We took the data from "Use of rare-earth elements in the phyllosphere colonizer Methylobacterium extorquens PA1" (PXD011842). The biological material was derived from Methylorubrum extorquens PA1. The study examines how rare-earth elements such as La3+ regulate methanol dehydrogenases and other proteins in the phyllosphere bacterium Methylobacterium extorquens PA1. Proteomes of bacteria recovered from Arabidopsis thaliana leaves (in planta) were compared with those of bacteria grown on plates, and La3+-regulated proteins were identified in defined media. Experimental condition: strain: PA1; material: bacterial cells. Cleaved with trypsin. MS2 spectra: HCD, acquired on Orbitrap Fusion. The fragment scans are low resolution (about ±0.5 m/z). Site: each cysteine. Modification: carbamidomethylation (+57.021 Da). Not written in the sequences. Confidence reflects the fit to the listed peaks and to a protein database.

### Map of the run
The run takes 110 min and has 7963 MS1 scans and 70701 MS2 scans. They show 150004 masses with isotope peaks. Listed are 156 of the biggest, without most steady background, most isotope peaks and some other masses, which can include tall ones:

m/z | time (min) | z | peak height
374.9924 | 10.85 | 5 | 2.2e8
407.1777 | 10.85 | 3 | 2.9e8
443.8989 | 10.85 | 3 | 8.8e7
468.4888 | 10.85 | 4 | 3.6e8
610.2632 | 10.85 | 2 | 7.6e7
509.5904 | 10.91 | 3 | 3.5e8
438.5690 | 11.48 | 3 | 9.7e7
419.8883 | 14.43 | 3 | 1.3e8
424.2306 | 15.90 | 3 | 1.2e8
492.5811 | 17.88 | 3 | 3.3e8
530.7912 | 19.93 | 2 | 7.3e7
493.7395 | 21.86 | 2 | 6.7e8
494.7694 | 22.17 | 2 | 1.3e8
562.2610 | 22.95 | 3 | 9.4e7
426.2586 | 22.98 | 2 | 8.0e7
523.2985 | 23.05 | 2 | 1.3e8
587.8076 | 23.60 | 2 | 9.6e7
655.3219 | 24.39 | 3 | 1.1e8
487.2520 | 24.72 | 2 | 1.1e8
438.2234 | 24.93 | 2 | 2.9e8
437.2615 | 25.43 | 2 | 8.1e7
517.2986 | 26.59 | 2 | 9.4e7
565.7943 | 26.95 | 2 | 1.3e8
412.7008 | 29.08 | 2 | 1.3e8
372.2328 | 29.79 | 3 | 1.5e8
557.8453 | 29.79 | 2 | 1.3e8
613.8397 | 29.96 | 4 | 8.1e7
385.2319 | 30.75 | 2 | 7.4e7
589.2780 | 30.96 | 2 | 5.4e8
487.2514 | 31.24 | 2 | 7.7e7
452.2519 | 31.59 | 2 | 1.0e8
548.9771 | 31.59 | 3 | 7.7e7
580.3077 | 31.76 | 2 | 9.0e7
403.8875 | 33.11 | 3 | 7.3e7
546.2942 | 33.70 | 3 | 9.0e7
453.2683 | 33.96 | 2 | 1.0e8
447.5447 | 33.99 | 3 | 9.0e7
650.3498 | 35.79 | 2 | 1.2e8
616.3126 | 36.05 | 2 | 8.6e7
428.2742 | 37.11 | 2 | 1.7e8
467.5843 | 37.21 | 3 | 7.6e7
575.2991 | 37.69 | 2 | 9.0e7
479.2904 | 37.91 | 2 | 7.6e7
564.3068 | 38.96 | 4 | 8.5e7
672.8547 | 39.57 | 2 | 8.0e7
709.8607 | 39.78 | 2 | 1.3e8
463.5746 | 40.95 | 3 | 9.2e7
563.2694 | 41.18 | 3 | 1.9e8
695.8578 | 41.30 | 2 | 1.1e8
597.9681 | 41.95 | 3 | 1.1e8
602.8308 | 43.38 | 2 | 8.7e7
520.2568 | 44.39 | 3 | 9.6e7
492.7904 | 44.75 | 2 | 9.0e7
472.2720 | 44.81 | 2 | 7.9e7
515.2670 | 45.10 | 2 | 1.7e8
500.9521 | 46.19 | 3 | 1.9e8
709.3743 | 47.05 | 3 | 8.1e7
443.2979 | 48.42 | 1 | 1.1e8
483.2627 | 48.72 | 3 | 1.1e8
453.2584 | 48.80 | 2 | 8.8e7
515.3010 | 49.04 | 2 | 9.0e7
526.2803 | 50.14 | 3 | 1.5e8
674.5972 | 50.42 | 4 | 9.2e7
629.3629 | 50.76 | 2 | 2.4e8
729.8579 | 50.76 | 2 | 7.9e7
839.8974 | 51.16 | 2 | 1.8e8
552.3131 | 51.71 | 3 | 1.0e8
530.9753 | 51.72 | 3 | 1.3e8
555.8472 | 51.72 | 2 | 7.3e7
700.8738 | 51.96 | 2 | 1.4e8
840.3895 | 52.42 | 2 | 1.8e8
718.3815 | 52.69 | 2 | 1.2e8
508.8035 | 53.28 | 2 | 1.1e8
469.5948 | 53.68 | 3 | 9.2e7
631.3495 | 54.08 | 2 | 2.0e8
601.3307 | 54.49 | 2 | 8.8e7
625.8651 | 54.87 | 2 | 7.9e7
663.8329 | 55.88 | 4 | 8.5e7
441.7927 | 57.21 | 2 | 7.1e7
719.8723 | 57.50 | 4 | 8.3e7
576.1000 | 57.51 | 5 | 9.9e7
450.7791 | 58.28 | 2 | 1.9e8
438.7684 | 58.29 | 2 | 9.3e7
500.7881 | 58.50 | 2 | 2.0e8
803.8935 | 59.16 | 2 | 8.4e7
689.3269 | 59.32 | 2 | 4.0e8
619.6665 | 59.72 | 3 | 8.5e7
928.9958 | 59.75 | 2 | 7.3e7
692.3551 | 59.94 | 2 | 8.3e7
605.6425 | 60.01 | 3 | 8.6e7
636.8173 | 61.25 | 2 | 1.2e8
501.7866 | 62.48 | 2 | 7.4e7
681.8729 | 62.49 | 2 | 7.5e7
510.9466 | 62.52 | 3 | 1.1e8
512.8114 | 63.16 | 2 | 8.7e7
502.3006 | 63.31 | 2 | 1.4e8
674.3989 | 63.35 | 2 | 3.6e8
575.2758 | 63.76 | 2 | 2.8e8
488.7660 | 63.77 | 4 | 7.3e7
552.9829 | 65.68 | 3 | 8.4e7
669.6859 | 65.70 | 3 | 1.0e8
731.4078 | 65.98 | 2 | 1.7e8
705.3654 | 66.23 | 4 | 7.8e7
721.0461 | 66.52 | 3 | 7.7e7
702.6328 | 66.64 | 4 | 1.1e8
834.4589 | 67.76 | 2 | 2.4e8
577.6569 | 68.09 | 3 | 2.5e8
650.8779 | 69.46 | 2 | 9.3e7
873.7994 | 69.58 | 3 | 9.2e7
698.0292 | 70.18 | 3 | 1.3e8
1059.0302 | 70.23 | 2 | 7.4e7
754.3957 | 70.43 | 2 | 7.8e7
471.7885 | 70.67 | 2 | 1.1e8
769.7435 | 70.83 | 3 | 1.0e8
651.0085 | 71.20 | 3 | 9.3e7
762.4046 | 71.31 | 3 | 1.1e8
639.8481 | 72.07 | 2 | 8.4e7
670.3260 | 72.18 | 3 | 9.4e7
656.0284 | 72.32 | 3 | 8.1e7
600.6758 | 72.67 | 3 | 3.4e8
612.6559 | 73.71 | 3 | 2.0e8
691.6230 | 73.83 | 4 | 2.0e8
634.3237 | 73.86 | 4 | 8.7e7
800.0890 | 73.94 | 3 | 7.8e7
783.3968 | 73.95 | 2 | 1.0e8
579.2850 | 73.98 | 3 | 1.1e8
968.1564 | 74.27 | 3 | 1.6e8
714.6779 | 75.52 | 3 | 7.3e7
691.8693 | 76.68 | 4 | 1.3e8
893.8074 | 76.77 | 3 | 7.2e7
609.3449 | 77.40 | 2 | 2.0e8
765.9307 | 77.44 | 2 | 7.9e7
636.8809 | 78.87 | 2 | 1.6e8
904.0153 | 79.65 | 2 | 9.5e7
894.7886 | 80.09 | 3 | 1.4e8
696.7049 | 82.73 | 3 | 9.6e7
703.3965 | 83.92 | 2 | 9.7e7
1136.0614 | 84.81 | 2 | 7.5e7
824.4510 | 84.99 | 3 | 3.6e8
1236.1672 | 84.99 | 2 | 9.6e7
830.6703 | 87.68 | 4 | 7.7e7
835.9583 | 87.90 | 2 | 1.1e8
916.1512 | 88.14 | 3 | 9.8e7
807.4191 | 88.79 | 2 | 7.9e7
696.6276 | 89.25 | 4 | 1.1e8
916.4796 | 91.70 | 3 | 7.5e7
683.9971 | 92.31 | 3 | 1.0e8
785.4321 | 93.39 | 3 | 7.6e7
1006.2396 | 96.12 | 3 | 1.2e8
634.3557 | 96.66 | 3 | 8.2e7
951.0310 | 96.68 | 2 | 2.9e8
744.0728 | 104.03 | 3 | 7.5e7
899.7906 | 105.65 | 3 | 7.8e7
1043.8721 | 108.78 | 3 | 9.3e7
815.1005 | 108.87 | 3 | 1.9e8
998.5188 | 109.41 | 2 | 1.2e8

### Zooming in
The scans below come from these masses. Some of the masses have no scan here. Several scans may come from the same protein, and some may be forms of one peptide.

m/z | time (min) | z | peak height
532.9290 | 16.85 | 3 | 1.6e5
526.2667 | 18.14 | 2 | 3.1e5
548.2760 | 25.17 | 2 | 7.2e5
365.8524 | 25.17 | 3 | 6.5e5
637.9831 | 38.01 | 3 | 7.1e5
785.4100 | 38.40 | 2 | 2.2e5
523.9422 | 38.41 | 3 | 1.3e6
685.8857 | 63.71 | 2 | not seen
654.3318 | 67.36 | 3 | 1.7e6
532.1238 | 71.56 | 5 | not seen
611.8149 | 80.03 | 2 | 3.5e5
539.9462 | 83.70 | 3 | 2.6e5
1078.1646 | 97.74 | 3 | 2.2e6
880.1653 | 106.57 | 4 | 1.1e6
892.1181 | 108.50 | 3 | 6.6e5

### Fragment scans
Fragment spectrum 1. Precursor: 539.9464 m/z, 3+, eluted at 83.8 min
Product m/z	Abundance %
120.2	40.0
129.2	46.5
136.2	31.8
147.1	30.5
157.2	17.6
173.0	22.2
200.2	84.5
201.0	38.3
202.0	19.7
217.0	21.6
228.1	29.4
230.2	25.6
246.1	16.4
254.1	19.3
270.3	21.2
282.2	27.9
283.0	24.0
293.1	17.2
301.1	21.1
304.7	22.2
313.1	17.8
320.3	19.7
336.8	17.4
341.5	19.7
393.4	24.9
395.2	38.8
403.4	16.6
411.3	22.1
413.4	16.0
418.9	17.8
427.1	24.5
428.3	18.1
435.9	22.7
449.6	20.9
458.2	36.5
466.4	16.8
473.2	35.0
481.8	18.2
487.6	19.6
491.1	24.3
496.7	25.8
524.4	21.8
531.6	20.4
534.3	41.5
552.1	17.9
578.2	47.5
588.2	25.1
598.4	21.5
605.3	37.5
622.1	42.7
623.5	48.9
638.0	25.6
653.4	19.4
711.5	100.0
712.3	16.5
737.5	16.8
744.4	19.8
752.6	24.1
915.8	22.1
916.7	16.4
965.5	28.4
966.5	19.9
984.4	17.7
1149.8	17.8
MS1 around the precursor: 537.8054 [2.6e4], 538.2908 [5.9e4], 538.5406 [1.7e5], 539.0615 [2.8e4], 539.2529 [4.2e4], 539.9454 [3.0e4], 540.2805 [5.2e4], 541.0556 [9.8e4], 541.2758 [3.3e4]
Call: no peptide assigned

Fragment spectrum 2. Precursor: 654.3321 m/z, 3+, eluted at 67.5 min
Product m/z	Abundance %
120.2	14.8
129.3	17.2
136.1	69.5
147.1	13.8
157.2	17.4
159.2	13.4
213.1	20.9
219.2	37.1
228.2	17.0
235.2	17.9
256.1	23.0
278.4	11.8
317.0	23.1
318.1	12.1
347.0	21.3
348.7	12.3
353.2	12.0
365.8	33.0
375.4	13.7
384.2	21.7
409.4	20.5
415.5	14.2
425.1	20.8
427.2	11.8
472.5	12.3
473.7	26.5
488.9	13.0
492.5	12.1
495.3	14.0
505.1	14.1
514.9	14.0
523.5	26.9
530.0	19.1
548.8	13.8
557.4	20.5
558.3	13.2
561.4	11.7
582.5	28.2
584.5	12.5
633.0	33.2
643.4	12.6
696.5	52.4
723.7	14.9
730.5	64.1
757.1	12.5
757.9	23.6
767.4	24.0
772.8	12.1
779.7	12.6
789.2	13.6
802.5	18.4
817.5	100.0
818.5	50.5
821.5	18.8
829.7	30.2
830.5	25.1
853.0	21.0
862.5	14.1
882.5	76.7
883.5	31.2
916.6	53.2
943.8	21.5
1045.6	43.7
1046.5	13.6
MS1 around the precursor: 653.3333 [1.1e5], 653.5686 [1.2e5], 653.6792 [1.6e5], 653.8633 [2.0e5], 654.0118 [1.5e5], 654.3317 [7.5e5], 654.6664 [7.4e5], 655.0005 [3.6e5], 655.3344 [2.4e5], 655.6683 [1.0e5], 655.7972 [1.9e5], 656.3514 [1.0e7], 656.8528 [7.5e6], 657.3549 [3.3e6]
Call: RVPDNNADYVSPLEMLK (99%)
From: DNA starvation/stationary phase protection protein (KEC54_27210, A0A1P8QMF8, Methylorubrum extorquens)
Peaks accounted for:
| m/z | ion |
|---|---|
| 136.1 | imm Y |
| 147.1 | y1 |
| 228.2 | a2 |
| 256.1 | b2 |
| 348.7 | b6²⁺ |
| 353.2 | b3 |
| 365.8 | y6²⁺ |
| 384.2 | b7²⁺ |
| 409.4 | y7²⁺ |
| 523.5 | b9²⁺ |
| 582.5 | b5 |
| 696.5 | b6 |
| 730.5 | y6 |
| 767.4 | b7 |
| 817.5 | y7 |
| 818.5 | y7 M+1 |
| 882.5 | b8 |
| 883.5 | b8 M+1 |
| 916.6 | y8 |
| 1045.6 | b9 |
| 1046.5 | b9 M+1 |

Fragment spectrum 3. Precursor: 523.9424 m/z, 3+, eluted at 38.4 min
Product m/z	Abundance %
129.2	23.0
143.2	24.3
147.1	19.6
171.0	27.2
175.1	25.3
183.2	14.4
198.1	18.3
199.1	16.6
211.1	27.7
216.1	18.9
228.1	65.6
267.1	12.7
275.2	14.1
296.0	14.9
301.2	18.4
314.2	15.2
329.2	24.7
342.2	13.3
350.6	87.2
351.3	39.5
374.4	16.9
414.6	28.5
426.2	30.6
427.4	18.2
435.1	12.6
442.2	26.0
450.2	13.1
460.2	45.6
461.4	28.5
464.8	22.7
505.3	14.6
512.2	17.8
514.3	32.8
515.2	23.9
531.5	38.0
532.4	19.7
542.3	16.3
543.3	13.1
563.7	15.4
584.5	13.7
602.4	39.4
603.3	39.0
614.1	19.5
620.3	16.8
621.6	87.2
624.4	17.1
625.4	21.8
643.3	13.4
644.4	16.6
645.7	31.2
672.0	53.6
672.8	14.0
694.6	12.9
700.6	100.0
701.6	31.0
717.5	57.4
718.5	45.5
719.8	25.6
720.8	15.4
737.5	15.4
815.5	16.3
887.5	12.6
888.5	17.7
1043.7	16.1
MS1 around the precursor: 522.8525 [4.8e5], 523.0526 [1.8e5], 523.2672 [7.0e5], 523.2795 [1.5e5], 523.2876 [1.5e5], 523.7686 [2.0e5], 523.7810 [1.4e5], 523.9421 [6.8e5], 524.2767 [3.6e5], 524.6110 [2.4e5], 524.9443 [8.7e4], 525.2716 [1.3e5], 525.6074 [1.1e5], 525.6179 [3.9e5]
Call: LNTPTDLDPNDVKK (99%)
From: DNA starvation/stationary phase protection protein (KEC54_27210, A0A1P8QMF8, Methylorubrum extorquens)
Peaks accounted for:
| m/z | ion |
|---|---|
| 147.1 | y1 |
| 211.1 | b2-NH3 |
| 228.1 | b2 |
| 275.2 | y2 |
| 301.2 | a3 |
| 329.2 | b3 |
| 350.6 | y6²⁺ |
| 374.4 | y3 |
| 426.2 | b4 |
| 464.8 | y8²⁺ |
| 603.3 | y5 |
| 621.6 | y11²⁺ |
| 672.0 | y12²⁺ |
| 700.6 | y6 |
| 701.6 | y6 M+1 |
| 815.5 | y7 |

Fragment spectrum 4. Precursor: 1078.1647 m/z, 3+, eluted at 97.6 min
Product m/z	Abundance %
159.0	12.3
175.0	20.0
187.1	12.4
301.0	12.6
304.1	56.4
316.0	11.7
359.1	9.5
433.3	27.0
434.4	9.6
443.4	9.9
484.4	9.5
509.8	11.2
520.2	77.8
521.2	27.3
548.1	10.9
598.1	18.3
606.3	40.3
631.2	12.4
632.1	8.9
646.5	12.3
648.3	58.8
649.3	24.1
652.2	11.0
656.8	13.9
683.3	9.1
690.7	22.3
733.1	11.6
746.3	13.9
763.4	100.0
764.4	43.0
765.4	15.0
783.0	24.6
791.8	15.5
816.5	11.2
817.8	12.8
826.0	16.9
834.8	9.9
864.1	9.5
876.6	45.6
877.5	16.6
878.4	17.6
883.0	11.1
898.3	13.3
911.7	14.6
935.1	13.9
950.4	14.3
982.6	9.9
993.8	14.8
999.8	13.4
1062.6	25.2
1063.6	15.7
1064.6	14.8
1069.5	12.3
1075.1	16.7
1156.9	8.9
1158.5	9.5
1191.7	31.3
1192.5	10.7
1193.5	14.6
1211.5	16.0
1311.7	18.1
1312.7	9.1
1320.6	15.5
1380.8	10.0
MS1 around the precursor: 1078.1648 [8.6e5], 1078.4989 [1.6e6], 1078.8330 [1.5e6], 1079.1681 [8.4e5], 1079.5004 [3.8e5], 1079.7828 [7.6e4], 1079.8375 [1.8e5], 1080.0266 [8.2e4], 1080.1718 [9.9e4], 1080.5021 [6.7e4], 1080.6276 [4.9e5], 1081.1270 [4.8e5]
Call: ELHSVTDEANDVSTTSLLEEWIDQSEER (99%)
From: DNA starvation/stationary phase protection protein (KEC54_27210, A0A1P8QMF8, Methylorubrum extorquens)
Peaks accounted for:
| m/z | ion |
|---|---|
| 159.0 | imm W |
| 175.0 | y1 |
| 304.1 | y2 |
| 433.3 | y3 |
| 434.4 | y3 M+1 |
| 520.2 | y4 |
| 521.2 | y4 M+1 |
| 606.3 | b11²⁺ |
| 648.3 | y5 |
| 649.3 | y5 M+1 |
| 746.3 | y6-NH3 |
| 763.4 | y6 |
| 764.4 | y6 M+1 |
| 876.6 | y7 |
| 877.5 | y7 M+1 |
| 982.6 | b9 |
| 1062.6 | y8 |
| 1063.6 | y8 M+1 |
| 1191.7 | y9 |
| 1192.5 | y9 M+1 |
| 1193.5 | b11-H2O |
| 1211.5 | b11 |
| 1320.6 | y10 |

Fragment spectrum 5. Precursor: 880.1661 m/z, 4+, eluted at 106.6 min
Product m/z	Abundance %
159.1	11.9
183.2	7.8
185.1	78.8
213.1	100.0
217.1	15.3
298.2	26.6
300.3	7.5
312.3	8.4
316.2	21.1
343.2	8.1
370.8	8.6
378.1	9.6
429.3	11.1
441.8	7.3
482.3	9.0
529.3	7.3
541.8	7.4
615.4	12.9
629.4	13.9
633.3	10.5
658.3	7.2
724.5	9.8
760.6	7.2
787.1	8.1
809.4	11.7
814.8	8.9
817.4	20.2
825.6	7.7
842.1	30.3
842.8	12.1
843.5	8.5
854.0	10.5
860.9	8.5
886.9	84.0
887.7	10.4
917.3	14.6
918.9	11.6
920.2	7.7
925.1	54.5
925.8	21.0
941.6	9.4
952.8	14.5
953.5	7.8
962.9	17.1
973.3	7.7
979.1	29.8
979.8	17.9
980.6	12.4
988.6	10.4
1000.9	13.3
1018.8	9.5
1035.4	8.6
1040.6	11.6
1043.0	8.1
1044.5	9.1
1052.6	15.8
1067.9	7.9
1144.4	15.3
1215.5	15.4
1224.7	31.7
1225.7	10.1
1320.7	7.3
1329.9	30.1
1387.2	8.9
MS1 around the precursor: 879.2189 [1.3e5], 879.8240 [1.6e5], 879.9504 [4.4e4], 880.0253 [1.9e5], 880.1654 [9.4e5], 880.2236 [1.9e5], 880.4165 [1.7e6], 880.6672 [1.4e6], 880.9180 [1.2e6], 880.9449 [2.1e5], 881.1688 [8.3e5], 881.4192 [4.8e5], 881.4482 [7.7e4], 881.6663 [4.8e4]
Call: unidentified

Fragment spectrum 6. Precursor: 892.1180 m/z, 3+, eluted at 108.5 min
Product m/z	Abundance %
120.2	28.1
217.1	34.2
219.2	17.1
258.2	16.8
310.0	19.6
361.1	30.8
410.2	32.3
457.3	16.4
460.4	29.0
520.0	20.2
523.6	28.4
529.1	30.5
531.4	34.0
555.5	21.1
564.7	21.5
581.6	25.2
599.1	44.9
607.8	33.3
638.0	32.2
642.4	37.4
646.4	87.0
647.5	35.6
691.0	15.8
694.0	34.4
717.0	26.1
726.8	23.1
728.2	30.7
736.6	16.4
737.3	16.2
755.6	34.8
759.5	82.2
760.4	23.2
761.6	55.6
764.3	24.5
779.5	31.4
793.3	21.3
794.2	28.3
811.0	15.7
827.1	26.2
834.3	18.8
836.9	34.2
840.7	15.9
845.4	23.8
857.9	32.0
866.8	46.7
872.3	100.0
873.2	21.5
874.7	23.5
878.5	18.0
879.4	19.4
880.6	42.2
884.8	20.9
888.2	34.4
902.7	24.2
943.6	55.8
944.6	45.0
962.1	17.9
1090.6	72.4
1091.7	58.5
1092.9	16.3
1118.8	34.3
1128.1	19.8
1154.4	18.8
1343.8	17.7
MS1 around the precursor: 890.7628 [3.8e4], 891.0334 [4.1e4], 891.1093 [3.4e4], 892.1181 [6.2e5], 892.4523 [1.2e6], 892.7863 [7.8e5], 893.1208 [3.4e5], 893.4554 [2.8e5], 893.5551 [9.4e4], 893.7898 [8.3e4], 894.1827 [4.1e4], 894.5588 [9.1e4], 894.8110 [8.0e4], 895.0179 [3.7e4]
Call: DYHLLLDEQSEQIFAIIDAVGER (99%)
From: DNA starvation/stationary phase protection protein (KEC54_27210, A0A1P8QMF8, Methylorubrum extorquens)
Peaks accounted for:
| m/z | ion |
|---|---|
| 120.2 | imm F |
| 460.4 | y4 |
| 531.4 | y5 |
| 564.7 | b9²⁺ |
| 607.8 | b10²⁺ |
| 642.4 | b5 |
| 646.4 | y6 |
| 647.5 | y6 M+1 |
| 736.6 | b12²⁺ |
| 755.6 | b6 |
| 759.5 | y7 |
| 760.4 | y7 M+1 |
| 793.3 | b13²⁺ |
| 866.8 | b14²⁺ |
| 943.6 | y9 |
| 1090.6 | y10 |
| 1091.7 | y10 M+1 |
| 1343.8 | b11 |

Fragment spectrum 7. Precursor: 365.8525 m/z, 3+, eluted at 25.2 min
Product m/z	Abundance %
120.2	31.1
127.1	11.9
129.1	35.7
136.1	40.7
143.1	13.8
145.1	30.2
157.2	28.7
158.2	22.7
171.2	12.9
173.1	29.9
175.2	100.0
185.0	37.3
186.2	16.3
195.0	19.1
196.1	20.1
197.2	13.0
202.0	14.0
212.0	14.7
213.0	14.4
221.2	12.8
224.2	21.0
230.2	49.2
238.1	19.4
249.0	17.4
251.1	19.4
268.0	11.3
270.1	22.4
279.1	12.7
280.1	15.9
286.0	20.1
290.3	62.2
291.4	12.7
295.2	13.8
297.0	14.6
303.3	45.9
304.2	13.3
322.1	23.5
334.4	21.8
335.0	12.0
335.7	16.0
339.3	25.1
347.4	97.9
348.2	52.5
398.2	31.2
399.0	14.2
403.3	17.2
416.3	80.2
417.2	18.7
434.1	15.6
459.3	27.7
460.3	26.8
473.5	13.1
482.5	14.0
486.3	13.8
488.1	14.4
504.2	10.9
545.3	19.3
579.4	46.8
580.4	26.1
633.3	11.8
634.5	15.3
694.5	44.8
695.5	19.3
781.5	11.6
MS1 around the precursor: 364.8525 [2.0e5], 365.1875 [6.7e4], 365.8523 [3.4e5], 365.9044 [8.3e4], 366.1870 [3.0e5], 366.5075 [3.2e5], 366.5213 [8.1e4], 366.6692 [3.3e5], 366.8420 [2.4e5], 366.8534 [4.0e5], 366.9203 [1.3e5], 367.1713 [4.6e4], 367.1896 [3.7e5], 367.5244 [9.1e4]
Call: DNATDYIKR (99%)
From: Signal peptidase I (lepB, A0AAX3WNU3, Methylorubrum extorquens)
Peaks accounted for:
| m/z | ion |
|---|---|
| 136.1 | imm Y |
| 157.2 | y1-H2O |
| 175.2 | y1 |
| 230.2 | b2 |
| 290.3 | y4²⁺ |
| 303.3 | y2 |
| 398.2 | y6²⁺ |
| 416.3 | y3 |
| 417.2 | y3 M+1 |
| 434.1 | y7²⁺ |
| 579.4 | y4 |
| 694.5 | y5 |
| 695.5 | y5 M+1 |

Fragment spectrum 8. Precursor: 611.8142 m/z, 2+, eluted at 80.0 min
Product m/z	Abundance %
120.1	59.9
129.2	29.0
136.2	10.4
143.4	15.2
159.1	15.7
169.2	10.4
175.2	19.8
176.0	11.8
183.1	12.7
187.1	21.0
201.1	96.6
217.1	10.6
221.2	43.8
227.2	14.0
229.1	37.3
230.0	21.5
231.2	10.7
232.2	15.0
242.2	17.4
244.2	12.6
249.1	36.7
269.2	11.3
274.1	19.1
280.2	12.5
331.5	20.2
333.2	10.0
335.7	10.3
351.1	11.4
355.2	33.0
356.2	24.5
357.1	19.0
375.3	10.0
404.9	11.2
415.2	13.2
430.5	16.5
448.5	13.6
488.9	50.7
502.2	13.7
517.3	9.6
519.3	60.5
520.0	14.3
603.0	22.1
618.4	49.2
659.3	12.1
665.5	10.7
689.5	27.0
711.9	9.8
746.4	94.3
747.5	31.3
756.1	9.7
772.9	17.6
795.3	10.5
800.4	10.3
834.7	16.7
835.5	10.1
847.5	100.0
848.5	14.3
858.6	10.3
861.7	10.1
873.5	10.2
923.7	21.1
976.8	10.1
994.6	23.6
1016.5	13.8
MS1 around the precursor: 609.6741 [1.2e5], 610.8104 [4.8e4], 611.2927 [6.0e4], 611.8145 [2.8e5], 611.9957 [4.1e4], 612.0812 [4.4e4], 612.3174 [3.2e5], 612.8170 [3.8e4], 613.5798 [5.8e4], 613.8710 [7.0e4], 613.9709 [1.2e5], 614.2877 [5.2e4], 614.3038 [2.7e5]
Call: DLFTGAVWTGR (99%)
From: S49 family peptidase (KEC54_17215, A0AAX3W9R6, Methylorubrum extorquens)
Peaks accounted for:
| m/z | ion |
|---|---|
| 120.1 | imm F |
| 159.1 | imm W |
| 175.2 | y1 |
| 201.1 | a2 |
| 229.1 | b2 |
| 232.2 | y2 |
| 333.2 | y3 |
| 488.9 | y9-H2O²⁺ |
| 519.3 | y4 |
| 603.0 | precursor-H2O²⁺ |
| 618.4 | y5 |
| 689.5 | y6 |
| 746.4 | y7 |
| 747.5 | y7 M+1 |
| 847.5 | y8 |
| 848.5 | y8 M+1 |
| 994.6 | y9 |

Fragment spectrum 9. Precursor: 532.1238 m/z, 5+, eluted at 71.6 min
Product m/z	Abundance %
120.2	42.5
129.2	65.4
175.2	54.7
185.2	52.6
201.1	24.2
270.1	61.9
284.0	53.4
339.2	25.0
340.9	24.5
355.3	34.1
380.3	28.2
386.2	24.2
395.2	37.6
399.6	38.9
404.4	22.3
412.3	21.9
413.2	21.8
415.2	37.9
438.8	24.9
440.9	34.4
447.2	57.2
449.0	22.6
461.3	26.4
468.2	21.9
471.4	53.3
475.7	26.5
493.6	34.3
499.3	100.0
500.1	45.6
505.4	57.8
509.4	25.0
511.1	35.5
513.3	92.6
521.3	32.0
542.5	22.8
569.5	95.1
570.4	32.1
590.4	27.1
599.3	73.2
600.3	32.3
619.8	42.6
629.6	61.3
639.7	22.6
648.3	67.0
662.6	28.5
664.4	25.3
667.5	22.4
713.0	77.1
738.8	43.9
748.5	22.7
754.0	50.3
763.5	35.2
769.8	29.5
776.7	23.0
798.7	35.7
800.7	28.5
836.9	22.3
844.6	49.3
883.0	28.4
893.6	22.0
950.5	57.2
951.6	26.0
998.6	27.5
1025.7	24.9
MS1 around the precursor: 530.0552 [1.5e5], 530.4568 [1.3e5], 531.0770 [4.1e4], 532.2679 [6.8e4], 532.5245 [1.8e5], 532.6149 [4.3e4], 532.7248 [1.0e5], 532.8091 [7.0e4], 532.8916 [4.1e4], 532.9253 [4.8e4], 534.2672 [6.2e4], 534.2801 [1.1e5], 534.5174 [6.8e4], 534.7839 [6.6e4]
Call: VIGLPGDKIQVIEGVLNINGKPVKR (90%)
From: Signal peptidase I (lepB, A0AAX3WNU3, Methylorubrum extorquens)
Peaks accounted for:
| m/z | ion |
|---|---|
| 175.2 | y1 |
| 185.2 | a2 |
| 270.1 | b3 |
| 447.2 | b9²⁺ |
| 499.3 | y4 |
| 500.1 | y4 M+1 |
| 509.4 | a6 |
| 513.3 | y14³⁺ or y9²⁺ |
| 648.3 | y12²⁺ |
| 667.5 | y6-NH3 |
| 798.7 | y7 |
| 883.0 | y16²⁺ |
| 893.6 | b9 or y8-H2O |
| 1025.7 | y9 |

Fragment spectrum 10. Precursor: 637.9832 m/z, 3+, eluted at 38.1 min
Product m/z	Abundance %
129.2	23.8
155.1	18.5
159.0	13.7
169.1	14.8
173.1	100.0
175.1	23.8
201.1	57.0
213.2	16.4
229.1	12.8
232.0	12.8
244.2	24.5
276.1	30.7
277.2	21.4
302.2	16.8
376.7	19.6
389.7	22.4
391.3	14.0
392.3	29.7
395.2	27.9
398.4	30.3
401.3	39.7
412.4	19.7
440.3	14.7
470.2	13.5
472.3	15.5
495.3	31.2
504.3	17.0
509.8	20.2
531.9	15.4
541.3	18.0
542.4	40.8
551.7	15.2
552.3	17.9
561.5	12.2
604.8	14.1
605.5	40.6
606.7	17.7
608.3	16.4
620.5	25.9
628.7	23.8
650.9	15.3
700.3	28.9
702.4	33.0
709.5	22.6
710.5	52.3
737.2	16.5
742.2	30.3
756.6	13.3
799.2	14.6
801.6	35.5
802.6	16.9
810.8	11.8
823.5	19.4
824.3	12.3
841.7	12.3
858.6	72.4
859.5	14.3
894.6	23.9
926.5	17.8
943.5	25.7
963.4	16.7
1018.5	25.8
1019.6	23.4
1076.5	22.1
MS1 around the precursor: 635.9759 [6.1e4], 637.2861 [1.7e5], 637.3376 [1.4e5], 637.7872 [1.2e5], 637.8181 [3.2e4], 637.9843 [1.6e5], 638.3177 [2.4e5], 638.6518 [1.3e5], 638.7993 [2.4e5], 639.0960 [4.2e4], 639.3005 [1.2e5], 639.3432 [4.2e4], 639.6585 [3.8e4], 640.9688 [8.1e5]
Call: AAGHASSQIACGPVTLDTR (99%)
From: Putative DNA-binding response regulator in two-component regulatory system (TK0001_4608, A0A2N9AVE5, Methylorubrum extorquens)
Peaks accounted for:
| m/z | ion |
|---|---|
| 175.1 | y1 |
| 276.1 | y2 |
| 391.3 | y3 |
| 401.3 | y7²⁺ |
| 412.4 | b9²⁺ |
| 495.3 | b6 |
| 504.3 | y4 |
| 509.8 | y9²⁺ |
| 605.5 | y5 |
| 709.5 | y13²⁺ |
| 710.5 | b8 |
| 801.6 | y7 |
| 802.6 | y7 M+1 |
| 823.5 | b9 |
| 824.3 | b9 M+1 |
| 858.6 | y8 |
| 859.5 | y8 M+1 |
| 894.6 | b10 |
| 1018.5 | y9 |

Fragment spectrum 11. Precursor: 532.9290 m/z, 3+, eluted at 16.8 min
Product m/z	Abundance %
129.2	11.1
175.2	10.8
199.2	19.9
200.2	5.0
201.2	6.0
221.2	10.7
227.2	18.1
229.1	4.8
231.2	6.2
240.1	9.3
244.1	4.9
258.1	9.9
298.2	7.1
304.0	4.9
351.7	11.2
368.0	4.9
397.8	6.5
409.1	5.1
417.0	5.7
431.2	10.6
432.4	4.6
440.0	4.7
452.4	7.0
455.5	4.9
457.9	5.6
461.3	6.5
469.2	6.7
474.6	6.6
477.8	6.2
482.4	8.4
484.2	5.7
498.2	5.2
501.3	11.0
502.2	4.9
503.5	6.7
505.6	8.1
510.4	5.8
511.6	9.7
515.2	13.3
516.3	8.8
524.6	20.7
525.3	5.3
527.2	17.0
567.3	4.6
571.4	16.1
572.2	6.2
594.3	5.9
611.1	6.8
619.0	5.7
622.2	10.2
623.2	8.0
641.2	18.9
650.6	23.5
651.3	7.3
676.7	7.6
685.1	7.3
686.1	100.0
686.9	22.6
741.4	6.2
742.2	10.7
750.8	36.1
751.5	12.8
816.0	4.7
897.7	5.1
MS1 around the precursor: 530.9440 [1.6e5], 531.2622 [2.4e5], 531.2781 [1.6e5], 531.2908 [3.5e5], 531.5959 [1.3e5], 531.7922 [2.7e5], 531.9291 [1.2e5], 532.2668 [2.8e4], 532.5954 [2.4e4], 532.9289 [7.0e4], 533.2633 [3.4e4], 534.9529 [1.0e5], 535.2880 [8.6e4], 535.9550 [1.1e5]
Call: PEAGTGAVPDRDGGAAR (99%)
From: Uncharacterized protein (TK0001_3295, A0A2N9AR89, Methylorubrum extorquens)
Peaks accounted for:
| m/z | ion |
|---|---|
| 175.2 | y1 |
| 199.2 | a2 |
| 227.2 | b2 |
| 298.2 | b3 |
| 351.7 | y7²⁺ |
| 431.2 | y5 |
| 527.2 | precursor-H2O³⁺ |
| 571.4 | y12²⁺ |
| 622.2 | y13²⁺ |
| 641.2 | b14²⁺ or y14-H2O²⁺ |
| 650.6 | y14²⁺ |
| 686.1 | y15²⁺ |
| 750.8 | y16²⁺ |

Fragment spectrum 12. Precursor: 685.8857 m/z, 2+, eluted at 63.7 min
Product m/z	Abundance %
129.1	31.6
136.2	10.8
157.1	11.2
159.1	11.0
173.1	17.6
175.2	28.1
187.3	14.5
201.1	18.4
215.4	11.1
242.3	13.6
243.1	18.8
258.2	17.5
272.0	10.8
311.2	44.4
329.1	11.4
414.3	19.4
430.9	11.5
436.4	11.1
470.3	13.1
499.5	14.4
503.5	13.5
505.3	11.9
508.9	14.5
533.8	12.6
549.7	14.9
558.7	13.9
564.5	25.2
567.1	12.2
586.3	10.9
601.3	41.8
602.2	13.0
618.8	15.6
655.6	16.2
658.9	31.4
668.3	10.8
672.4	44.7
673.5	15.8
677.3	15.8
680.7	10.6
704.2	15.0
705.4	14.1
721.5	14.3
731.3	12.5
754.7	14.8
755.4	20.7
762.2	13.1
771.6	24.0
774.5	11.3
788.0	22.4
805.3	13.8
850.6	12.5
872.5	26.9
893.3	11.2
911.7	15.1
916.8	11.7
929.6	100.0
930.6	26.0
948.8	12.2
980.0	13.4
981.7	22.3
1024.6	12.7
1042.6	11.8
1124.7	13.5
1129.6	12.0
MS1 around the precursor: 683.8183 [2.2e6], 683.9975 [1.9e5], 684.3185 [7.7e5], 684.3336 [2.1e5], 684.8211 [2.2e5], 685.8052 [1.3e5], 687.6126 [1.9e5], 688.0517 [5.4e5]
Call: AGLSIGTVAPSLER (99%)
From: S49 family peptidase (KEC54_17215, A0AAX3W9R6, Methylorubrum extorquens)
Peaks accounted for:
| m/z | ion |
|---|---|
| 129.1 | b2 |
| 175.2 | y1 |
| 242.3 | b3 |
| 311.2 | b4-H2O |
| 329.1 | b4 |
| 414.3 | a5 |
| 499.5 | b6 |
| 601.3 | y5 |
| 602.2 | y5 M+1 |
| 672.4 | y6 |
| 673.5 | y6 M+1 |
| 771.6 | y7 |
| 872.5 | y8 |
| 929.6 | y9 |
| 930.6 | y9 M+1 |
| 1024.6 | y10-H2O |
| 1042.6 | y10 |
| 1129.6 | y11 |

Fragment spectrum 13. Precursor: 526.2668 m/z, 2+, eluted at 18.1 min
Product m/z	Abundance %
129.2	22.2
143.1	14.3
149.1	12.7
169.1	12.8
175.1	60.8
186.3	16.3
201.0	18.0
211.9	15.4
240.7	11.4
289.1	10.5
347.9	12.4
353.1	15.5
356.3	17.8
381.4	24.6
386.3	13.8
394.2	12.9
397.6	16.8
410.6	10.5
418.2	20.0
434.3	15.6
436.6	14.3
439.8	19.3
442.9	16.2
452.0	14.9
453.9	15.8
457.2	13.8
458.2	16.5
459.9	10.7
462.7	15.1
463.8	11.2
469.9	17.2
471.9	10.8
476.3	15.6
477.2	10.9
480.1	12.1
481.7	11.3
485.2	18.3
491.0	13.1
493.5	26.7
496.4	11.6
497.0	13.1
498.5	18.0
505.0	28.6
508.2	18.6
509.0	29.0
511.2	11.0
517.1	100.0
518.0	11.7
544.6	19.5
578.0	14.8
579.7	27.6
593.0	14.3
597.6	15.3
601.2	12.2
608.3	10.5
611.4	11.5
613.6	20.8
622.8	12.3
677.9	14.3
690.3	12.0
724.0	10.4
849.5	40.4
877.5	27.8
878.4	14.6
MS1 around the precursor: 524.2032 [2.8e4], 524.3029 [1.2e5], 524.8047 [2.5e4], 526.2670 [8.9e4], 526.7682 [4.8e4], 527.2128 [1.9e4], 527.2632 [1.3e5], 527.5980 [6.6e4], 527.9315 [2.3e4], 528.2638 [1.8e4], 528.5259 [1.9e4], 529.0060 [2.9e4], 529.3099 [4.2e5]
Call: unassigned

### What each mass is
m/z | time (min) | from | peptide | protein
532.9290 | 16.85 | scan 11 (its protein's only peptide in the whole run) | PEAGTGAVPDRDGGAAR | Uncharacterized protein (A0A2N9AR89) (rests on one peptide)
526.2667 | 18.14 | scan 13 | unassigned | -
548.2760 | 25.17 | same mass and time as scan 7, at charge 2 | DNATDYIKR | lepB
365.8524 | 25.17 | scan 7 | DNATDYIKR | lepB
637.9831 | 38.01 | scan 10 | AAGHASSQIACGPVTLDTR | Putative DNA-binding response regulator in two-component regulatory system (A0A2N9AVE5)
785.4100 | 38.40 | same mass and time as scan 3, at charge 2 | LNTPTDLDPNDVKK | DNA starvation/stationary phase protection protein (A0A1P8QMF8)
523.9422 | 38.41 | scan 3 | LNTPTDLDPNDVKK | DNA starvation/stationary phase protection protein (A0A1P8QMF8)
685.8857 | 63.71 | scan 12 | AGLSIGTVAPSLER | S49 family peptidase (A0AAX3W9R6)
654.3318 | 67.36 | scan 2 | RVPDNNADYVSPLEMLK | DNA starvation/stationary phase protection protein (A0A1P8QMF8)
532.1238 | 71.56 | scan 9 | VIGLPGDKIQVIEGVLNINGKPVKR | lepB
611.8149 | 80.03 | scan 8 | DLFTGAVWTGR | S49 family peptidase (A0AAX3W9R6)
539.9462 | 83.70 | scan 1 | unassigned | -
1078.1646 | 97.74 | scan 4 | ELHSVTDEANDVSTTSLLEEWIDQSEER | DNA starvation/stationary phase protection protein (A0A1P8QMF8)
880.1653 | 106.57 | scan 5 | unassigned | -
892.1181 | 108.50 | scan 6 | DYHLLLDEQSEQIFAIIDAVGER | DNA starvation/stationary phase protection protein (A0A1P8QMF8)

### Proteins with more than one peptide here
- Scans 2, 3, 4 and 6: 4 peptides of DNA starvation/stationary phase protection protein (KEC54_27210, A0A1P8QMF8, Methylorubrum extorquens). These scans cover residues 13-26, 59-81, 101-117 and 132-159 of its 175 residues.
- Scans 7 and 9: 2 peptides of Signal peptidase I (lepB, A0AAX3WNU3, Methylorubrum extorquens). These scans cover residues 115-148 of its 268 residues.
- Scans 8 and 12: 2 peptides of S49 family peptidase (KEC54_17215, A0AAX3W9R6, Methylorubrum extorquens). These scans cover residues 41-54 and 202-212 of its 286 residues.